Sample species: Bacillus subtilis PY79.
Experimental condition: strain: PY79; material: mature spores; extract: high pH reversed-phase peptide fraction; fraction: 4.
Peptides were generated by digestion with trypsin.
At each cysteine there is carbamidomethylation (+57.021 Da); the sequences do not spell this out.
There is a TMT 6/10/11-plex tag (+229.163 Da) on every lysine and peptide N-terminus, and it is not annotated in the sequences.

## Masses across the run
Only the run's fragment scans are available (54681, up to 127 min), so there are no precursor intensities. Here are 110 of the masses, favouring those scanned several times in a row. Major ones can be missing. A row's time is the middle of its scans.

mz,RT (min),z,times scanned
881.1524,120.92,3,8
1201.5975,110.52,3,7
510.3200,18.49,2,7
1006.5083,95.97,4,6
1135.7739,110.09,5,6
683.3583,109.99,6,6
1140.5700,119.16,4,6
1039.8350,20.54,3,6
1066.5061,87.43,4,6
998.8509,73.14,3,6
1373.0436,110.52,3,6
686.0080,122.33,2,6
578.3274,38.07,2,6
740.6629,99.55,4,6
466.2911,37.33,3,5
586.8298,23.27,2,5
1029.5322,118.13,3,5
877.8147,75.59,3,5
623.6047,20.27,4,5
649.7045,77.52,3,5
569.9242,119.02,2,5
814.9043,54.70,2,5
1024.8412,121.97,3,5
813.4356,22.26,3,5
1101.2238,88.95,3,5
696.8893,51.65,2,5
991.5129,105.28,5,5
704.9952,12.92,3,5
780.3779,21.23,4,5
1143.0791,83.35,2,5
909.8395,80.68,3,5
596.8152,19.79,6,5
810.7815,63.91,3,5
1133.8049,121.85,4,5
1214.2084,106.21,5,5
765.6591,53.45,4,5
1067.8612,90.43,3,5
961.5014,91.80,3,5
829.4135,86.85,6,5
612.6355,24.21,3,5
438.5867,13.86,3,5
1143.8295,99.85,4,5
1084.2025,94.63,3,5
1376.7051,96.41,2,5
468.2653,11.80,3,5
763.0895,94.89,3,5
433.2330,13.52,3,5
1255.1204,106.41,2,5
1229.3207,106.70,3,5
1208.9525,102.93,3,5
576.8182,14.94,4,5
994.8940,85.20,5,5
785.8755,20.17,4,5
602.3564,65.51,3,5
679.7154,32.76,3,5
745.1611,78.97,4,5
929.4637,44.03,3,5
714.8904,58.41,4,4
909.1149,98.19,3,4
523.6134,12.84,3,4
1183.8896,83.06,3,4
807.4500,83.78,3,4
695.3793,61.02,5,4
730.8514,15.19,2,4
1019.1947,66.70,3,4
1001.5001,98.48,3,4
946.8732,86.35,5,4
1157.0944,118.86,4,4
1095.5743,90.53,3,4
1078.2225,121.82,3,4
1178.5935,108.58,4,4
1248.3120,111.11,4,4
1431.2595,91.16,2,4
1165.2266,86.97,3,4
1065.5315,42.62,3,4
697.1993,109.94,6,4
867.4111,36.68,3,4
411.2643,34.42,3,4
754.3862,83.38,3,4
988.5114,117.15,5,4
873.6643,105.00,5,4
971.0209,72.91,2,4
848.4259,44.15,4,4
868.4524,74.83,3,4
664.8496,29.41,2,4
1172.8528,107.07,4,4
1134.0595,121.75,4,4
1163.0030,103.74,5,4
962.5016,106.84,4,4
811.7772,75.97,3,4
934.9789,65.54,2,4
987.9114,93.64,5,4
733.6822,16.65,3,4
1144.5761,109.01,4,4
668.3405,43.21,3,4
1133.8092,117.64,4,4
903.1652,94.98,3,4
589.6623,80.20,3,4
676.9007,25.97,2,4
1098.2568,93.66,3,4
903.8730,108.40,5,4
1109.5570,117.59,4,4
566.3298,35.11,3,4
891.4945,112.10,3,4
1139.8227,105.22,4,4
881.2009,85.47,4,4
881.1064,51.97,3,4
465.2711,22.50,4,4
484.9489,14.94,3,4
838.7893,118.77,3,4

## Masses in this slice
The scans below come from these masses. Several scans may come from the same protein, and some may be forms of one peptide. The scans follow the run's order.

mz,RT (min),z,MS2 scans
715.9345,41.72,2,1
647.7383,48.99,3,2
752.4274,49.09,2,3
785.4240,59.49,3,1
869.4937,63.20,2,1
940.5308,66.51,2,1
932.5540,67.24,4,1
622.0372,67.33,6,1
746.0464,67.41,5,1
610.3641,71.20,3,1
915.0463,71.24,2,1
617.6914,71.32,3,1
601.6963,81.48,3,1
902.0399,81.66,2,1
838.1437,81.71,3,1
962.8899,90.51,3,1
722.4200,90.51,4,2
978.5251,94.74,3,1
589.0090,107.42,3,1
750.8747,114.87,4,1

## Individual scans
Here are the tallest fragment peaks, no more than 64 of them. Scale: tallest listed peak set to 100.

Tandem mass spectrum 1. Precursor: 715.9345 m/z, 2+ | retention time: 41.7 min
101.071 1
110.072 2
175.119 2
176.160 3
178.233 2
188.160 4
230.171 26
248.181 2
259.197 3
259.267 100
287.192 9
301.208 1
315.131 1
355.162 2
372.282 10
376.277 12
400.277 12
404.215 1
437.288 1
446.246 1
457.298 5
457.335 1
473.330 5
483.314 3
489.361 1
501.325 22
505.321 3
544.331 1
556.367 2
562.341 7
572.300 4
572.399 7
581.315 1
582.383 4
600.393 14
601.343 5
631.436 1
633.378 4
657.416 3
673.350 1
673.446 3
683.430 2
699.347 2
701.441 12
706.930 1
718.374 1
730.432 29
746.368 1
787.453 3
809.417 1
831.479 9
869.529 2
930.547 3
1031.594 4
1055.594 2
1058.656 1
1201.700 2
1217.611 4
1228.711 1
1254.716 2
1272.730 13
Match: GLTVTPAGEK
Confidence in the match: confident
Other contenders: none
Source protein: Uncharacterized HTH-type transcriptional regulator YkuM (ykuM, O34827)
Assigned peaks:
* 230.171 = whole tag
* 259.197 = a1
* 287.192 = b1
* 355.162 = int PAGE
* 372.282 = a2
* 376.277 = y1
* 400.277 = b2
* 473.330 = a3
* 483.314 = b3-18
* 501.325 = b3
* 505.321 = y2
* 544.331 = y3-18
* 562.341 = y3
* 572.399 = a4
* 582.383 = b4-18
* 600.393 = b4
* 633.378 = y4
* 673.446 = a5
* 683.430 = b5-18
* 701.441 = b5
* 706.930 = precursor-18^2
* 730.432 = y5
* 831.479 = y6
* 869.529 = b7
* 930.547 = y7
* 1031.594 = y8
* 1055.594 = b9

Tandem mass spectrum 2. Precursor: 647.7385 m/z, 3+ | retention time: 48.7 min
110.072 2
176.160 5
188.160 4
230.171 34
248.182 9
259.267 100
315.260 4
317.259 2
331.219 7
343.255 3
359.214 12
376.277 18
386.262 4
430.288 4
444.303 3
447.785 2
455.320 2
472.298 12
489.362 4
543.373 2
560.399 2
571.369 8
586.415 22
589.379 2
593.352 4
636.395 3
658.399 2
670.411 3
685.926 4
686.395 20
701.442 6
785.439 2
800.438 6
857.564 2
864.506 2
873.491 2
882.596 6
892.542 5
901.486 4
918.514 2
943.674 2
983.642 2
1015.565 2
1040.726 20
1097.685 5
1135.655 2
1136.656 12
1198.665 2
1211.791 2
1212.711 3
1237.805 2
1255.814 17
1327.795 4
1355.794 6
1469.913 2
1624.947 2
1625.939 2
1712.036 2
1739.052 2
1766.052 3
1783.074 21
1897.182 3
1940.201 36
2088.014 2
Match: ELVDNTPKPLK
Confidence in the match: confident
Other contenders: none
Source protein: Large ribosomal subunit protein bL12 (rplL, P02394)
Assigned peaks:
* 230.171 = whole tag
* 331.219 = a1
* 359.214 = b1
* 376.277 = y1
* 444.303 = a2
* 472.298 = b2
* 489.362 = y2
* 543.373 = a3
* 571.369 = b3
* 586.415 = y3
* 658.399 = a4
* 670.411 = int NTPK
* 685.926 = y8^2
* 686.395 = b4
* 800.438 = b5
* 873.491 = a6
* 901.486 = b6
* 943.674 = y4
* 1040.726 = y5
* 1237.805 = y7-18
* 1255.814 = y7
* 1327.795 = a8
* 1355.794 = b8
* 1469.913 = y9
Probably co-isolated: TVYPLDK, charge 2, m/z 647.39; its peaks: b2 430.288, b3 593.352, y4 701.442, y5 864.506, b6 918.514

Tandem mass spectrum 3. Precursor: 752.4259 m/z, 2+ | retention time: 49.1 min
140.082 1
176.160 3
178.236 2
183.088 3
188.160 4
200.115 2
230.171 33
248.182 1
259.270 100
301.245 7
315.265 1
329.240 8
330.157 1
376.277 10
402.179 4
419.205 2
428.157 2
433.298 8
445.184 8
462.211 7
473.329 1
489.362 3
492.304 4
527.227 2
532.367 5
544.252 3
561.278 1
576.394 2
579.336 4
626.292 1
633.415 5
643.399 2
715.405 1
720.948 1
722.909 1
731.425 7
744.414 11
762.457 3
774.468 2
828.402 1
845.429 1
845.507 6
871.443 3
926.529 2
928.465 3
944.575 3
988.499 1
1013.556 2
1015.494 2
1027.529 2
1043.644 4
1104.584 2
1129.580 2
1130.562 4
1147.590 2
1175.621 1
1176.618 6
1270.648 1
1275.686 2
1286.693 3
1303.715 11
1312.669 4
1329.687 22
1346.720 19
Match: VYSYEGSLK
Confidence in the match: probable
Other contenders: none
Source protein: Probable enoyl-CoA hydratase (fadB, P94549)
Assigned peaks:
* 230.171 = whole tag
* 301.245 = a1
* 329.240 = b1
* 376.277 = y1
* 489.362 = y2
* 492.304 = b2
* 576.394 = y3
* 579.336 = b3
* 633.415 = y4
* 762.457 = y5
* 871.443 = b5
* 928.465 = b6
* 1015.494 = b7
* 1175.621 = y8

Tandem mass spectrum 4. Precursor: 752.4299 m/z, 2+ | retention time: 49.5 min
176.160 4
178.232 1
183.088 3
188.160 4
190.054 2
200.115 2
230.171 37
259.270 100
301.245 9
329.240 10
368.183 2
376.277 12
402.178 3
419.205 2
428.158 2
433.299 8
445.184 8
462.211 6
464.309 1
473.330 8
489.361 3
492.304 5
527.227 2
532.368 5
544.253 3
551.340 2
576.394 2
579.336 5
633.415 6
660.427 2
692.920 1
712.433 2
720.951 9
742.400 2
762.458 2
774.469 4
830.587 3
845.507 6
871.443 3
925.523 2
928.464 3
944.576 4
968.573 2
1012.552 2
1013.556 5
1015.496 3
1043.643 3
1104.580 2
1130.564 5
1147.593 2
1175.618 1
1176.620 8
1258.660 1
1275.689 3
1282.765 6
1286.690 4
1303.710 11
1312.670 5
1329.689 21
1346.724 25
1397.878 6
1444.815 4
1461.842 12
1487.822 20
The same precursor as scan 3 and at about the same time. Shared peaks include scan 3's b6, b7, y1, y2, y3, y4, y5 and y8.
Match: VYSYEGSLK
Confidence in the match: confident
Other contenders: none
Source protein: Probable enoyl-CoA hydratase (fadB, P94549)
Assigned peaks:
* 230.171 = whole tag
* 301.245 = a1
* 329.240 = b1
* 376.277 = y1
* 464.309 = a2
* 489.361 = y2
* 492.304 = b2
* 551.340 = a3
* 576.394 = y3
* 579.336 = b3
* 633.415 = y4
* 742.400 = b4
* 762.458 = y5
* 871.443 = b5
* 925.523 = y6
* 928.464 = b6
* 1012.552 = y7
* 1015.496 = b7
* 1175.618 = y8

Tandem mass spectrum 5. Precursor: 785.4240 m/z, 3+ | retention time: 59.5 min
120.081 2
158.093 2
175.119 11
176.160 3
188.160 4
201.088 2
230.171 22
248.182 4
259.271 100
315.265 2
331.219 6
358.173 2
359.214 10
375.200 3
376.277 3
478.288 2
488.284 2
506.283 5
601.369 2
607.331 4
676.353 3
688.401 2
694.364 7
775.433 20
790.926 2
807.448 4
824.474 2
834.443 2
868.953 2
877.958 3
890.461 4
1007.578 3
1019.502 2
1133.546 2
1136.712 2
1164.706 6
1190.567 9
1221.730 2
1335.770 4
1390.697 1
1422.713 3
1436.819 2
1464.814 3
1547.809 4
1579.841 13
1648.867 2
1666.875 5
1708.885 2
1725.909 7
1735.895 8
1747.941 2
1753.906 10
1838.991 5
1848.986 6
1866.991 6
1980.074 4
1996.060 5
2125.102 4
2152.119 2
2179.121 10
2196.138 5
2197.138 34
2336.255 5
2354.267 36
Match: EFTSLKGNEDSSLLAER
Confidence in the match: confident
Other contenders: none
Source protein: Probable enoyl-CoA hydratase (fadB, P94549)
Assigned peaks:
* 120.081 = immonium F
* 158.093 = y1-17
* 175.119 = y1
* 201.088 = int AE
* 230.171 = whole tag
* 331.219 = a1
* 358.173 = y3-17
* 359.214 = b1
* 375.200 = y3
* 478.288 = a2
* 488.284 = y4
* 506.283 = b2
* 601.369 = y5
* 607.331 = b3
* 676.353 = b4-18
* 688.401 = y6
* 694.364 = b4
* 775.433 = y7
* 807.448 = b5
* 890.461 = y8
* 1019.502 = y9
* 1133.546 = y10
* 1136.712 = a6
* 1164.706 = b6
* 1190.567 = y11
* 1221.730 = b7
* 1335.770 = b8
* 1436.819 = a9
* 1464.814 = b9
* 1579.841 = b10
* 1648.867 = b11-18
* 1666.875 = b11
* 1725.909 = a12
* 1735.895 = b12-18
* 1747.941 = y14
* 1753.906 = b12
* 1838.991 = a13
* 1848.986 = y15
* 1866.991 = b13
* 1980.074 = b14
* 1996.060 = y16
* 2354.267 = precursor

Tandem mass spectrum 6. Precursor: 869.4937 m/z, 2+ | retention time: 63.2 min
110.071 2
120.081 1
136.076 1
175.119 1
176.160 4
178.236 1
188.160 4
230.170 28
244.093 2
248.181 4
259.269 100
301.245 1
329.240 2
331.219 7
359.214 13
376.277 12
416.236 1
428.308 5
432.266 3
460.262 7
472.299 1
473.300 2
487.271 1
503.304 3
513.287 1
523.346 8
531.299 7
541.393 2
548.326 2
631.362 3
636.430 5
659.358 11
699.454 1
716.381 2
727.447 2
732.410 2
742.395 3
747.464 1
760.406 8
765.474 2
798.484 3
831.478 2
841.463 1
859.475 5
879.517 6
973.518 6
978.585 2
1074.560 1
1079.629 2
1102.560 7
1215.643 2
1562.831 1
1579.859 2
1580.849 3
Match: ETAQTVNELFK
Confidence in the match: confident
Other contenders: none
Source protein: Uncharacterized protein YqfT (yqfT, P54477)
Assigned peaks:
* 120.081 = immonium F
* 230.170 = whole tag
* 244.093 = int NE
* 331.219 = a1
* 359.214 = b1
* 376.277 = y1
* 432.266 = a2
* 460.262 = b2
* 503.304 = a3
* 513.287 = b3-18
* 523.346 = y2
* 531.299 = b3
* 631.362 = a4
* 636.430 = y3
* 659.358 = b4
* 732.410 = a5
* 742.395 = b5-18
* 747.464 = y4-18
* 760.406 = b5
* 765.474 = y4
* 831.478 = a6
* 841.463 = b6-18
* 859.475 = b6
* 879.517 = y5
* 973.518 = b7
* 978.585 = y6
* 1074.560 = a8
* 1079.629 = y7
* 1102.560 = b8
* 1215.643 = b9

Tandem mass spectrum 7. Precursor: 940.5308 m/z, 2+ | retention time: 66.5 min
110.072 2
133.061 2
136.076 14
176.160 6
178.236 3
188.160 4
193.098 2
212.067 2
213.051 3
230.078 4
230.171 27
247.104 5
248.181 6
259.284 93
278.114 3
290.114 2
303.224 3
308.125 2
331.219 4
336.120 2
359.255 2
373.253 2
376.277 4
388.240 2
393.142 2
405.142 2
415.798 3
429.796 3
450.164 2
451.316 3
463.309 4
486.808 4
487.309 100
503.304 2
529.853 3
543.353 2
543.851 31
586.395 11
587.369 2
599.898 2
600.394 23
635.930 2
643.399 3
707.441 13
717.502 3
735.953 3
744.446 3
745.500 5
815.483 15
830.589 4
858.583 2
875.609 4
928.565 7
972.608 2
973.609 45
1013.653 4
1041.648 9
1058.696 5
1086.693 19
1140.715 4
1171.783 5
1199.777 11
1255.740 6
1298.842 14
Match: TGKLDLIVN[Deamidated]GYNN
Confidence in the match: probable
Other contenders: none
Source protein: Putative carbonic anhydrase YtiB (ytiB, O34872)
Assigned peaks:
* 133.061 = y1
* 136.076 = immonium Y
* 230.078 = y2-17
* 230.171 = whole tag
* 247.104 = y2
* 303.224 = a1
* 331.219 = b1
* 336.120 = int N[Deamidated]GY
* 388.240 = b2
* 393.142 = y3-17
* 450.164 = y4-17
* 543.851 = b6^2
* 600.394 = b7^2
* 643.399 = int GKLD
* 707.441 = b9^2
* 717.502 = a3
* 735.953 = b10^2
* 745.500 = b3
* 830.589 = a4
* 858.583 = b4
* 973.609 = b5
* 1058.696 = a6
* 1086.693 = b6
* 1171.783 = a7
* 1199.777 = b7
* 1298.842 = b8

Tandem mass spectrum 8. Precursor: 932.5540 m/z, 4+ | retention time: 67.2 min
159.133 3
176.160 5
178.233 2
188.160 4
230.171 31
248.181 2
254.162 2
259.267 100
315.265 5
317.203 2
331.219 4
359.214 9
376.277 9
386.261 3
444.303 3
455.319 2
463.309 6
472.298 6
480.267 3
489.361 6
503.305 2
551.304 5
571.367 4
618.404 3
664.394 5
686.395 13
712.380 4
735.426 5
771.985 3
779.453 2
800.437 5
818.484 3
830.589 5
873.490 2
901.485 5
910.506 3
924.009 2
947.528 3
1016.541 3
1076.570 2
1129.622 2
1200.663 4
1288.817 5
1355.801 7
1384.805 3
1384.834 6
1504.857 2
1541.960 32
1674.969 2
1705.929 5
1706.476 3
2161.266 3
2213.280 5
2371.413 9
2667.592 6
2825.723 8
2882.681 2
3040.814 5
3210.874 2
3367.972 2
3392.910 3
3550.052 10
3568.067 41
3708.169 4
Match: ELVDNTPKPLKEGIAKEEAEELK picked at isotope +1
Confidence in the match: confident
Other contenders: none
Source protein: Large ribosomal subunit protein bL12 (rplL, P02394)
Assigned peaks:
* 230.171 = whole tag
* 331.219 = a1
* 359.214 = b1
* 376.277 = y1
* 444.303 = a2
* 472.298 = b2
* 489.361 = y2
* 571.367 = b3
* 618.404 = y3
* 686.395 = b4
* 800.437 = b5
* 818.484 = y5
* 873.490 = a6
* 901.485 = b6
* 947.528 = y6
* 1076.570 = y7
* 1355.801 = b8
* 1504.857 = y9
* 1674.969 = y11
* 2161.266 = y13
* 2371.413 = y15
* 2825.723 = y17
* 3040.814 = y19
* 3367.972 = y22

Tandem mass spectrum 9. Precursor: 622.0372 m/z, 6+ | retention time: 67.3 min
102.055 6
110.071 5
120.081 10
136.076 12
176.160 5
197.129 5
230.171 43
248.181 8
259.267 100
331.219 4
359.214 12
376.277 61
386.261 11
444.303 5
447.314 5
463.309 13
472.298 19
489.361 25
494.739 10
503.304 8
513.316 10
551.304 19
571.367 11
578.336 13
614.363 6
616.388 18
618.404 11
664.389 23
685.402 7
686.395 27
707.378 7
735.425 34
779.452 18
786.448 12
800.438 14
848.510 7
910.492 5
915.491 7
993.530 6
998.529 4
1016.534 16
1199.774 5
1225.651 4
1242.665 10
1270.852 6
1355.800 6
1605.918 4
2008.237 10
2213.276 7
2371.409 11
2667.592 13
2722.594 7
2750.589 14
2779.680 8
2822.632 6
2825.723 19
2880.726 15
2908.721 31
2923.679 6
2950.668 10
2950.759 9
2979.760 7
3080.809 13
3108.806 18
Match: ELVDNTPKPLKEGIAKEEAEELK picked at isotope +1
Confidence in the match: confident
Other contenders: none
Source protein: Large ribosomal subunit protein bL12 (rplL, P02394)
Assigned peaks:
* 102.055 = immonium E
* 230.171 = whole tag
* 331.219 = a1
* 359.214 = b1
* 376.277 = y1
* 444.303 = a2
* 472.298 = b2
* 489.361 = y2
* 571.367 = b3
* 618.404 = y3
* 686.395 = b4
* 800.438 = b5
* 998.529 = b7
* 1355.800 = b8
* 2371.409 = y15
* 2779.680 = b17
* 2825.723 = y17
* 2880.726 = a18
* 2908.721 = b18
* 2979.760 = b19
* 3080.809 = a20
* 3108.806 = b20

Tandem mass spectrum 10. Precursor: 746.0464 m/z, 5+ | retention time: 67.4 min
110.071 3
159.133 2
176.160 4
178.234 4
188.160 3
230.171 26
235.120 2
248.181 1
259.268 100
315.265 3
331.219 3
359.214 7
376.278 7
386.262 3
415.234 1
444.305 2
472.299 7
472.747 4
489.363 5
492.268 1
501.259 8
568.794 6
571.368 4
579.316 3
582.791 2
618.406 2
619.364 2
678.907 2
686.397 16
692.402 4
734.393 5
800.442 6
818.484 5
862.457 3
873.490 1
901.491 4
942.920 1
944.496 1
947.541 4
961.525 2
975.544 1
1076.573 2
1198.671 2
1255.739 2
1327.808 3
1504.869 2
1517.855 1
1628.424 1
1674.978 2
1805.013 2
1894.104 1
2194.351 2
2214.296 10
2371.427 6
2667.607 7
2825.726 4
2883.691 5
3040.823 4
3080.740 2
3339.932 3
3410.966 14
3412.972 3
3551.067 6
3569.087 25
Compared with scan 2, the neutral mass is about 1785.00 Da heavier. Recurring here: that scan's b1, b2, b3, b4, b5, b6, y1 and y2. Shifted by that mass: scan 2's y3 to 2371.427 (y15 here), y5 to 2825.726 (y17 here), y7 to 3040.823 (y19 here).
Match: ELVDNTPKPLKEGIAKEEAEELK
Confidence in the match: confident
Other contenders: none
Source protein: Large ribosomal subunit protein bL12 (rplL, P02394)
Assigned peaks:
* 230.171 = whole tag
* 331.219 = a1
* 359.214 = b1
* 376.278 = y1
* 444.305 = a2
* 472.299 = b2
* 489.363 = y2
* 571.368 = b3
* 618.406 = y3
* 686.397 = b4
* 800.442 = b5
* 818.484 = y5
* 873.490 = a6
* 901.491 = b6
* 1076.573 = y7
* 1504.869 = y9
* 1674.978 = y11
* 2371.427 = y15
* 2825.726 = y17
* 3040.823 = y19

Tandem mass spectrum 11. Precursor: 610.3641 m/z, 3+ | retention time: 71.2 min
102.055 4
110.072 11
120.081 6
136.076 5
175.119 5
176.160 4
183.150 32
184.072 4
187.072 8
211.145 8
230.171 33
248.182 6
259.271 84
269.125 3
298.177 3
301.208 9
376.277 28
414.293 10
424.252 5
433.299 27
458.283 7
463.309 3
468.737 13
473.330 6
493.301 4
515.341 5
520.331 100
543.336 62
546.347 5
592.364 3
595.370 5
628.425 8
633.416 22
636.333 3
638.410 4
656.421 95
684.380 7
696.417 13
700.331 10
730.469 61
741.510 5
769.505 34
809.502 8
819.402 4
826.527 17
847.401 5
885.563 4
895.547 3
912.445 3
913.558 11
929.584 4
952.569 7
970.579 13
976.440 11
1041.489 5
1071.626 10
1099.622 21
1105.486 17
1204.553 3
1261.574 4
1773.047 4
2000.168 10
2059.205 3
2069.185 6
Match: ALELIGSGEPISGK
Confidence in the match: confident
Other contenders: none
Source protein: Probable enoyl-CoA hydratase (fadB, P94549)
Assigned peaks:
* 102.055 = immonium E
* 183.150 = int PI-28
* 187.072 = int GE
* 211.145 = int PI
* 230.171 = whole tag
* 298.177 = int PIS
* 301.208 = b1
* 376.277 = y1
* 414.293 = b2
* 433.299 = y2
* 515.341 = a3
* 520.331 = y3
* 543.336 = b3
* 628.425 = a4
* 633.416 = y4
* 638.410 = b4-18
* 656.421 = b4
* 730.469 = y5
* 741.510 = a5
* 769.505 = b5
* 826.527 = b6
* 885.563 = a7
* 895.547 = b7-18
* 913.558 = b7
* 952.569 = b8-18
* 970.579 = b8
* 1071.626 = a9
* 1099.622 = b9

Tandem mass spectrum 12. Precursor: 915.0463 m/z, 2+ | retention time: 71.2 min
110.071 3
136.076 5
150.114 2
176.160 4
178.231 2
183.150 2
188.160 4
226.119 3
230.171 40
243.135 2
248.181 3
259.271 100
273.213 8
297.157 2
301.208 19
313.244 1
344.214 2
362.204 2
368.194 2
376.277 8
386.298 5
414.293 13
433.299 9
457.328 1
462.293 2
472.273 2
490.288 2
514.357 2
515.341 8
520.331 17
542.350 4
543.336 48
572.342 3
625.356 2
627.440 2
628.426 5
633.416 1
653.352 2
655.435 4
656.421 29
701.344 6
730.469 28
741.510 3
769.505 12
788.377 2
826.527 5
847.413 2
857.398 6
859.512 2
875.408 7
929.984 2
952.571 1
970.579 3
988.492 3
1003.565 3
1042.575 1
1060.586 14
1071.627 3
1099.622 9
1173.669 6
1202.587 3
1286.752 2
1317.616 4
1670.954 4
Same neutral mass as scan 11, at another charge and at about the same time. The peaks in common include scan 11's b6, b8, b9, y1, y2, y3, y4 and y5.
Match: ALELIGSGEPISGK
Confidence in the match: confident
Other contenders: none
Source protein: Probable enoyl-CoA hydratase (fadB, P94549)
Assigned peaks:
* 230.171 = whole tag
* 243.135 = int LE
* 273.213 = a1
* 301.208 = b1
* 376.277 = y1
* 386.298 = a2
* 414.293 = b2
* 433.299 = y2
* 515.341 = a3
* 520.331 = y3
* 543.336 = b3
* 628.426 = a4
* 633.416 = y4
* 656.421 = b4
* 730.469 = y5
* 741.510 = a5
* 769.505 = b5
* 826.527 = b6
* 859.512 = y6
* 952.571 = b8-18
* 970.579 = b8
* 1003.565 = y8
* 1042.575 = y9-18
* 1060.586 = y9
* 1071.627 = a9
* 1099.622 = b9
* 1173.669 = y10
* 1286.752 = y11

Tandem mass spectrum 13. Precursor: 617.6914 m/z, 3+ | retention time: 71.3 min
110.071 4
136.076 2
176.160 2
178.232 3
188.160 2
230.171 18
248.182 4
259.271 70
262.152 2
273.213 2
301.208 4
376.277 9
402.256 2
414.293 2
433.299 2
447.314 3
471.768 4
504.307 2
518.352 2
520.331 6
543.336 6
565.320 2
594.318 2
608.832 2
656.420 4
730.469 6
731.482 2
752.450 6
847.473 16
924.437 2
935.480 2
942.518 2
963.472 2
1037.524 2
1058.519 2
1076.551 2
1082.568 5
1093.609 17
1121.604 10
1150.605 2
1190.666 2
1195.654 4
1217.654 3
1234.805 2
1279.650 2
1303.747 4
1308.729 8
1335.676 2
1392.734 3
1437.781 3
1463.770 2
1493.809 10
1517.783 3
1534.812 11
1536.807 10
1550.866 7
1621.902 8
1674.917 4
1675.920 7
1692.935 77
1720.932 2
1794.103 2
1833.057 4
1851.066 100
Match: ALELIGSGEPISGK, carrying a sodium ion in place of a proton (+21.982 Da) at an undetermined site
Confidence in the match: possible
Other contenders: none
Source protein: Probable enoyl-CoA hydratase (fadB, P94549), if the peptide is right
Assigned peaks:
* 230.171 = whole tag
* 273.213 = a1
* 301.208 = b1
* 376.277 = y1
* 414.293 = b2
* 433.299 = y2
* 520.331 = y3
* 543.336 = b3
* 656.420 = b4
* 730.469 = y5
* 1082.568 = y9
* 1093.609 = a9
* 1121.604 = b9
* 1195.654 = y10
* 1308.729 = y11
* 1437.781 = y12
* 1550.866 = y13
* 1851.066 = precursor

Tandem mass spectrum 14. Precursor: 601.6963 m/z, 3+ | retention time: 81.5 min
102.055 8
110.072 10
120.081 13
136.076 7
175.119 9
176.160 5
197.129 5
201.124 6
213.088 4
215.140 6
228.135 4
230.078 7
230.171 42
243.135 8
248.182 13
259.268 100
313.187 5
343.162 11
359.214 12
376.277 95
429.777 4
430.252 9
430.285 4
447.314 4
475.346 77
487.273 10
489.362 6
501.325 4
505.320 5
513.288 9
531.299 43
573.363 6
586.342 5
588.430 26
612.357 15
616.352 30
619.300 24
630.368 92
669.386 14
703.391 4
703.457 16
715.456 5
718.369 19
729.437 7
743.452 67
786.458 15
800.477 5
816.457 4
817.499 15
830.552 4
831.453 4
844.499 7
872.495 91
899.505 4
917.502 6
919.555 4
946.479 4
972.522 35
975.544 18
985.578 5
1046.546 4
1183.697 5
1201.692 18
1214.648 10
Match: EATVLELNDLVK picked at isotope +1
Confidence in the match: confident
Other contenders: none
Source protein: Large ribosomal subunit protein bL12 (rplL, P02394)
Assigned peaks:
* 102.055 = immonium E
* 201.124 = int TV
* 215.140 = int LE-28
* 228.135 = int LN
* 230.078 = int ND
* 230.171 = whole tag
* 243.135 = int LE
* 343.162 = int LND
* 359.214 = b1
* 376.277 = y1
* 430.252 = b2
* 475.346 = y2
* 513.288 = b3-18
* 531.299 = b3
* 588.430 = y3
* 612.357 = b4-18
* 630.368 = b4
* 703.457 = y4
* 715.456 = a5
* 743.452 = b5
* 800.477 = y5-17
* 817.499 = y5
* 844.499 = a6
* 872.495 = b6
* 985.578 = b7
* 1214.648 = b9

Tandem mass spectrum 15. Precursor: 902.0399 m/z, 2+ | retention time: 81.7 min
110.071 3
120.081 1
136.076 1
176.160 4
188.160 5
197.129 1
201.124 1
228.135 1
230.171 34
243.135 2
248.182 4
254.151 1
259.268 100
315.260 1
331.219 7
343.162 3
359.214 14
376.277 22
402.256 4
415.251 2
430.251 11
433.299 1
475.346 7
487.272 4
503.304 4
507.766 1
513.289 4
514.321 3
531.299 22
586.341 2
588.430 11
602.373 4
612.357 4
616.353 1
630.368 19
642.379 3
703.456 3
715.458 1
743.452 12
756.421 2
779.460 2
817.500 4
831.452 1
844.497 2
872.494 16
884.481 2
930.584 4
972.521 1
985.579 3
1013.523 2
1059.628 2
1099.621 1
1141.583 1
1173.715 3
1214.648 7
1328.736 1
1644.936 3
Match: EATVLELNDLVK picked at isotope +1
Confidence in the match: confident
Other contenders: none
Source protein: Large ribosomal subunit protein bL12 (rplL, P02394)
Assigned peaks:
* 201.124 = int TV
* 228.135 = int LN
* 230.171 = whole tag
* 243.135 = int LE
* 331.219 = a1
* 343.162 = int LND
* 359.214 = b1
* 376.277 = y1
* 402.256 = a2
* 430.251 = b2
* 475.346 = y2
* 503.304 = a3
* 513.289 = b3-18
* 531.299 = b3
* 588.430 = y3
* 602.373 = a4
* 612.357 = b4-18
* 630.368 = b4
* 703.456 = y4
* 715.458 = a5
* 743.452 = b5
* 817.500 = y5
* 844.497 = a6
* 872.494 = b6
* 930.584 = y6
* 985.579 = b7
* 1059.628 = y7
* 1099.621 = b8
* 1214.648 = b9

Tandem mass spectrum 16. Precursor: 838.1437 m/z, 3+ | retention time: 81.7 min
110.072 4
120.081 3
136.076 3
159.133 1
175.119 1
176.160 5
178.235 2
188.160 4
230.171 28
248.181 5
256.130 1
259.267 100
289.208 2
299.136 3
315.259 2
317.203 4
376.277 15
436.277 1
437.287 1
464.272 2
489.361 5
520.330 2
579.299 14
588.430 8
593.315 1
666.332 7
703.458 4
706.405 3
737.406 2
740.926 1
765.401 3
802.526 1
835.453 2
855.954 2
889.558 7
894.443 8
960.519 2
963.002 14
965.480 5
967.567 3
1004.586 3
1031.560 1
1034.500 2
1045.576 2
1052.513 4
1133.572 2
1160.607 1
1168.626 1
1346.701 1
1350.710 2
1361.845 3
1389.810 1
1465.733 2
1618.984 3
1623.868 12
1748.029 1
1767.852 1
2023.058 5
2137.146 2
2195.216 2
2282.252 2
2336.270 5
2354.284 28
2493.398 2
Match: SFDSVEASVKDSVDVIK
Confidence in the match: confident
Other contenders: none
Source protein: Putative carbonic anhydrase YtiB (ytiB, O34872)
Assigned peaks:
* 120.081 = immonium F
* 230.171 = whole tag
* 289.208 = a1
* 317.203 = b1
* 376.277 = y1
* 436.277 = a2
* 464.272 = b2
* 489.361 = y2
* 579.299 = b3
* 588.430 = y3
* 666.332 = b4
* 703.458 = y4
* 737.406 = a5
* 765.401 = b5
* 802.526 = y5
* 855.954 = b12^2
* 889.558 = y6
* 894.443 = b6
* 963.002 = b14^2
* 965.480 = b7
* 967.567 = y14^2
* 1004.586 = y7
* 1034.500 = b8-18
* 1052.513 = b8
* 1133.572 = b9-18
* 1361.845 = y8
* 1618.984 = y11
* 1623.868 = b11
* 1748.029 = y12
* 2137.146 = b16

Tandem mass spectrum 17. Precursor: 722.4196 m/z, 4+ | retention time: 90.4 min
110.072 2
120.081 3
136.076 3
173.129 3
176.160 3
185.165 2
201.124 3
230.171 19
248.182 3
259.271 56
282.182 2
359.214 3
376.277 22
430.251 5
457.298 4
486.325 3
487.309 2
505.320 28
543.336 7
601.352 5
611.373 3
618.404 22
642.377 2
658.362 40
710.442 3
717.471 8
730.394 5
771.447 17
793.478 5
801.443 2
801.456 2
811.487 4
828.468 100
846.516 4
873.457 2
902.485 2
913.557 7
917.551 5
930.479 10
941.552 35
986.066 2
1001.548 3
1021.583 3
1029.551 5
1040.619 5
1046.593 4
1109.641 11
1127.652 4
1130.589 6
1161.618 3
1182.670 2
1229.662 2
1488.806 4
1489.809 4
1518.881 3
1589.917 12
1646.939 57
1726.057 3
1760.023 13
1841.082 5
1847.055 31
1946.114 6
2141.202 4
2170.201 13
Match: EALDLGLVSIGAKDEAEVIEK
Confidence in the match: confident
Other contenders: none
Source protein: Probable enoyl-CoA hydratase (fadB, P94549)
Assigned peaks:
* 173.129 = int SI-28
* 201.124 = int SI
* 230.171 = whole tag
* 359.214 = b1
* 376.277 = y1
* 430.251 = b2
* 486.325 = int GAK
* 487.309 = y2-18
* 505.320 = y2
* 543.336 = b3
* 601.352 = int GAKD
* 618.404 = y3
* 658.362 = b4
* 717.471 = y4
* 771.447 = b5
* 828.468 = b6
* 846.516 = y5
* 913.557 = a7
* 917.551 = y6
* 941.552 = b7
* 1040.619 = b8
* 1046.593 = y7
* 1109.641 = b9-18
* 1127.652 = b9
* 1161.618 = y8
* 1182.670 = b19-18^2
* 1518.881 = y9
* 1589.917 = y10
* 1646.939 = y11
* 1726.057 = b13
* 1760.023 = y12
* 1841.082 = b14
* 1847.055 = y13
* 1946.114 = y14
* 2170.201 = b17

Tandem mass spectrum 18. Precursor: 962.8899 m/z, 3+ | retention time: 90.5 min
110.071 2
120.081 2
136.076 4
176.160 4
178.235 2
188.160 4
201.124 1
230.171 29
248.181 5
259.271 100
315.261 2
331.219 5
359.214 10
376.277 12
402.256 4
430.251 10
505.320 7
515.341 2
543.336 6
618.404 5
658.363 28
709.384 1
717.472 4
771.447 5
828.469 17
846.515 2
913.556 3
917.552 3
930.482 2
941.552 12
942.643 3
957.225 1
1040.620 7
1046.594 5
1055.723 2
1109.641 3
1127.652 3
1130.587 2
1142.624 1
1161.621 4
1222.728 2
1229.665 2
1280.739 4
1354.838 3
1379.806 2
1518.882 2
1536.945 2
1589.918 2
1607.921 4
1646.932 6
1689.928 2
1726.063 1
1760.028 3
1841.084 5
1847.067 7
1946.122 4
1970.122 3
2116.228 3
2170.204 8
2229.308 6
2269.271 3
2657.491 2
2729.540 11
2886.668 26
Same neutral mass as scan 17, in a different charge state and at about the same time. Recurring here: scan 17's y7, y8, y9, y10, y11, y12, y13 and y14.
Match: EALDLGLVSIGAKDEAEVIEK
Confidence in the match: confident
Other contenders: none
Source protein: Probable enoyl-CoA hydratase (fadB, P94549)
Assigned peaks:
* 201.124 = int SI
* 230.171 = whole tag
* 331.219 = a1
* 359.214 = b1
* 376.277 = y1
* 402.256 = a2
* 430.251 = b2
* 505.320 = y2
* 515.341 = a3
* 543.336 = b3
* 618.404 = y3
* 658.363 = b4
* 717.472 = y4
* 771.447 = b5
* 828.469 = b6
* 846.515 = y5
* 913.556 = a7
* 917.552 = y6
* 941.552 = b7
* 957.225 = precursor-17^3
* 1040.620 = b8
* 1046.594 = y7
* 1109.641 = b9-18
* 1127.652 = b9
* 1161.621 = y8
* 1222.728 = b10-18
* 1518.882 = y9
* 1589.918 = y10
* 1646.932 = y11
* 1726.063 = b13
* 1760.028 = y12
* 1841.084 = b14
* 1847.067 = y13
* 1946.122 = y14
* 1970.122 = b15
* 2116.228 = y16
* 2170.204 = b17
* 2229.308 = y17
* 2269.271 = b18
* 2886.668 = precursor

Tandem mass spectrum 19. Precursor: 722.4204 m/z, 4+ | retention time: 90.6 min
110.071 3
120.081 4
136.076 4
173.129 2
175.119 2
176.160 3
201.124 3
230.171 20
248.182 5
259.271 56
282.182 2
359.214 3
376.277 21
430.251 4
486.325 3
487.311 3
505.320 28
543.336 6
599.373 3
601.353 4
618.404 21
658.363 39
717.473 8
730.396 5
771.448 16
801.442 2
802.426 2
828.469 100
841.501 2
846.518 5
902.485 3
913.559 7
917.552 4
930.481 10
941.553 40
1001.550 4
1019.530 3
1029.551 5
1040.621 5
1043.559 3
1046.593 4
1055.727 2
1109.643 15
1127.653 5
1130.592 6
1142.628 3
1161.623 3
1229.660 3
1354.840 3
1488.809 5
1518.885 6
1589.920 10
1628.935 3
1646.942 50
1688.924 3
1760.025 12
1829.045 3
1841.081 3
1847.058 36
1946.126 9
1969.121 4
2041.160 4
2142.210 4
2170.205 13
The same precursor as scan 17 and at about the same time. Recurring here: that scan's y7, y8, y9, y10, y11, y12, y13 and y14.
Match: EALDLGLVSIGAKDEAEVIEK
Confidence in the match: confident
Other contenders: none
Source protein: Probable enoyl-CoA hydratase (fadB, P94549)
Assigned peaks:
* 173.129 = int SI-28
* 201.124 = int SI
* 230.171 = whole tag
* 359.214 = b1
* 376.277 = y1
* 430.251 = b2
* 486.325 = int GAK
* 487.311 = y2-18
* 505.320 = y2
* 543.336 = b3
* 601.353 = int GAKD
* 618.404 = y3
* 658.363 = b4
* 717.473 = y4
* 771.448 = b5
* 828.469 = b6
* 846.518 = y5
* 913.559 = a7
* 917.552 = y6
* 941.553 = b7
* 1040.621 = b8
* 1046.593 = y7
* 1109.643 = b9-18
* 1127.653 = b9
* 1161.623 = y8
* 1518.885 = y9
* 1589.920 = y10
* 1628.935 = y11-18
* 1646.942 = y11
* 1760.025 = y12
* 1829.045 = y13-18
* 1841.081 = b14
* 1847.058 = y13
* 1946.126 = y14
* 2041.160 = b16
* 2142.210 = a17
* 2170.205 = b17

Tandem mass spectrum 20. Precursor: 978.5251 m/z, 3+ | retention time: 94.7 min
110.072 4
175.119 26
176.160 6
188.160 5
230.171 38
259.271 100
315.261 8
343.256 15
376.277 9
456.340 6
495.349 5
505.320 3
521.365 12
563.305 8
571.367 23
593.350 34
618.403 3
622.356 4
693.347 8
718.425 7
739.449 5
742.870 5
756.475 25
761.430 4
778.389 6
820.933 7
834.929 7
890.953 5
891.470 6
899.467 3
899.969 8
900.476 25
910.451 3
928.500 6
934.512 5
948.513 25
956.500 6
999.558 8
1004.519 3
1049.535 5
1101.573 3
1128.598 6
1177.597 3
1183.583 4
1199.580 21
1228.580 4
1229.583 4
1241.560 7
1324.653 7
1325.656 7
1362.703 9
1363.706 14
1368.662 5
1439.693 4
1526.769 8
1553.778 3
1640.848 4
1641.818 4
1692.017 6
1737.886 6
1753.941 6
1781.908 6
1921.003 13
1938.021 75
Match: FGEAFESEDAKEGIQAFLEK picked at isotope +1
Confidence in the match: likely
Other contenders: none
Source protein: Probable enoyl-CoA hydratase (fadB, P94549), if the peptide is right
Assigned peaks:
* 230.171 = whole tag
* 376.277 = y1
* 505.320 = y2
* 563.305 = b3
* 618.403 = y3
* 890.953 = b12-18^2
* 910.451 = b6
* 1241.560 = b9
* 1692.017 = y11

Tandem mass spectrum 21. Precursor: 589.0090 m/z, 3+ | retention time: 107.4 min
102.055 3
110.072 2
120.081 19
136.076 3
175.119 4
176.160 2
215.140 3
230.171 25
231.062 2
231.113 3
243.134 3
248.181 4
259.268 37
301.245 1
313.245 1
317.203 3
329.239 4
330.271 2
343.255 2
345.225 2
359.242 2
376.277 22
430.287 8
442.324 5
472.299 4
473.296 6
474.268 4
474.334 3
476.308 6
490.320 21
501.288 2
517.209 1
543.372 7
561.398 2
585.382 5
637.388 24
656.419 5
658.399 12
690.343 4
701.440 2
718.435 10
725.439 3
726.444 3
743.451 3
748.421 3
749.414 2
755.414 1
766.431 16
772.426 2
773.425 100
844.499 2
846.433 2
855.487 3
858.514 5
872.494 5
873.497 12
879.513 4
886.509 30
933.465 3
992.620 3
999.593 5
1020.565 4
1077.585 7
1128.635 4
Match: SLLN[Deamidated]DILEFNK
Confidence in the match: confident
Other contenders: none
Source protein: Putative carbonic anhydrase YtiB (ytiB, O34872)
Assigned peaks:
* 102.055 = immonium E
* 120.081 = immonium F
* 215.140 = int LE-28
* 230.171 = whole tag
* 231.062 = int N[Deamidated]D
* 243.134 = int LE
* 317.203 = b1
* 376.277 = y1
* 430.287 = b2
* 473.296 = y2-17
* 490.320 = y2
* 543.372 = b3
* 637.388 = y3
* 658.399 = b4
* 748.421 = y4-18
* 755.414 = b5-18
* 766.431 = y4
* 773.425 = b5
* 858.514 = a6
* 879.513 = y5
* 886.509 = b6
* 999.593 = b7
* 1128.635 = b8

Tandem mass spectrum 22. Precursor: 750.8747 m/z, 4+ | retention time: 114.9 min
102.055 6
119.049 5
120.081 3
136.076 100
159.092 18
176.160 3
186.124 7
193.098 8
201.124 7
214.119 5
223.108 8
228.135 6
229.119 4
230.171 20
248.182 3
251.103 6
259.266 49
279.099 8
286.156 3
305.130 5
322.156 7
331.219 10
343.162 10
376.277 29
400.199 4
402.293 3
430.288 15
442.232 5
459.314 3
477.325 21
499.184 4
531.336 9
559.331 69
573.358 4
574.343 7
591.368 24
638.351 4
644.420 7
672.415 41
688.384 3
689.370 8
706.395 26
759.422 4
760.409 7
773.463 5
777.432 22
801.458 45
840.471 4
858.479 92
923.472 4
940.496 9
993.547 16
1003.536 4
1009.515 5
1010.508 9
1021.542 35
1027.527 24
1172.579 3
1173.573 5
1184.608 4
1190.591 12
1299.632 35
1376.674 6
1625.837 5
Match: TTAANSAGSAWSEQEKYADSLQAR
Confidence in the match: unlikely
Other contenders: none
Source protein: Phage tail tape measure protein (J5227_09515, A0A8I1WF43), if the peptide is right
Assigned peaks:
* 102.055 = immonium E
* 136.076 = immonium Y
* 159.092 = immonium W
* 230.171 = whole tag
* 331.219 = b1
* 574.343 = b4
* 688.384 = b5
* 689.370 = y6
* 760.409 = y7
* 923.472 = y8

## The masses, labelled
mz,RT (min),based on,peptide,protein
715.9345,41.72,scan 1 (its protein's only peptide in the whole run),GLTVTPAGEK,ykuM (rests on one peptide)
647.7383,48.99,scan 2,ELVDNTPKPLK,rplL
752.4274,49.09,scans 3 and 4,VYSYEGSLK,fadB
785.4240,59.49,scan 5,EFTSLKGNEDSSLLAER,fadB
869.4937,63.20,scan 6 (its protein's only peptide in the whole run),ETAQTVNELFK,yqfT (rests on one peptide)
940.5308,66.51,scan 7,TGKLDLIVN[Deamidated]GYNN,ytiB
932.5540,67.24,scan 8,ELVDNTPKPLKEGIAKEEAEELK picked at isotope +1,rplL
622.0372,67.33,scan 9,ELVDNTPKPLKEGIAKEEAEELK picked at isotope +1,rplL
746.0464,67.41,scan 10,ELVDNTPKPLKEGIAKEEAEELK,rplL
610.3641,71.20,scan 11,ALELIGSGEPISGK,fadB
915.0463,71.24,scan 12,ALELIGSGEPISGK,fadB
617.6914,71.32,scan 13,"ALELIGSGEPISGK and a sodium ion in place of a proton (+21.982 Da), position not fixed by the fragments (only a guess)","fadB, if the peptide is right"
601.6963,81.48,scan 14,EATVLELNDLVK picked at isotope +1,rplL
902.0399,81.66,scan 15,EATVLELNDLVK picked at isotope +1,rplL
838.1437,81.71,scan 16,SFDSVEASVKDSVDVIK,ytiB
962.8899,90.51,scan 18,EALDLGLVSIGAKDEAEVIEK,fadB
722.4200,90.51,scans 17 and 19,EALDLGLVSIGAKDEAEVIEK,fadB
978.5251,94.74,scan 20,FGEAFESEDAKEGIQAFLEK picked at isotope +1 (uncertain),"fadB, if the peptide is right"
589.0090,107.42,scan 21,SLLN[Deamidated]DILEFNK,ytiB
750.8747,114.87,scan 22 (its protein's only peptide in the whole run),TTAANSAGSAWSEQEKYADSLQAR (only a guess),"Phage tail tape measure protein (A0A8I1WF43), if the peptide is right (rests on one peptide)"

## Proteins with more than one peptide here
- Scans 2, 8, 9, 10, 14 and 15: 3 peptides of Large ribosomal subunit protein bL12 (rplL, P02394). These scans cover residues 14-25 and 88-110 of its 123 residues.
- Scans 3, 4, 5, 11, 12, 17, 18 and 19: 4 peptides of Probable enoyl-CoA hydratase (fadB, P94549). These scans cover residues 66-82, 155-189 and 217-225 of its 258 residues. Scans 13 and 20 may belong here too.
- Scans 7, 16 and 21: 3 peptides of Putative carbonic anhydrase YtiB (ytiB, O34872). These scans cover residues 2-12, 139-155 and 175-187 of its 187 residues.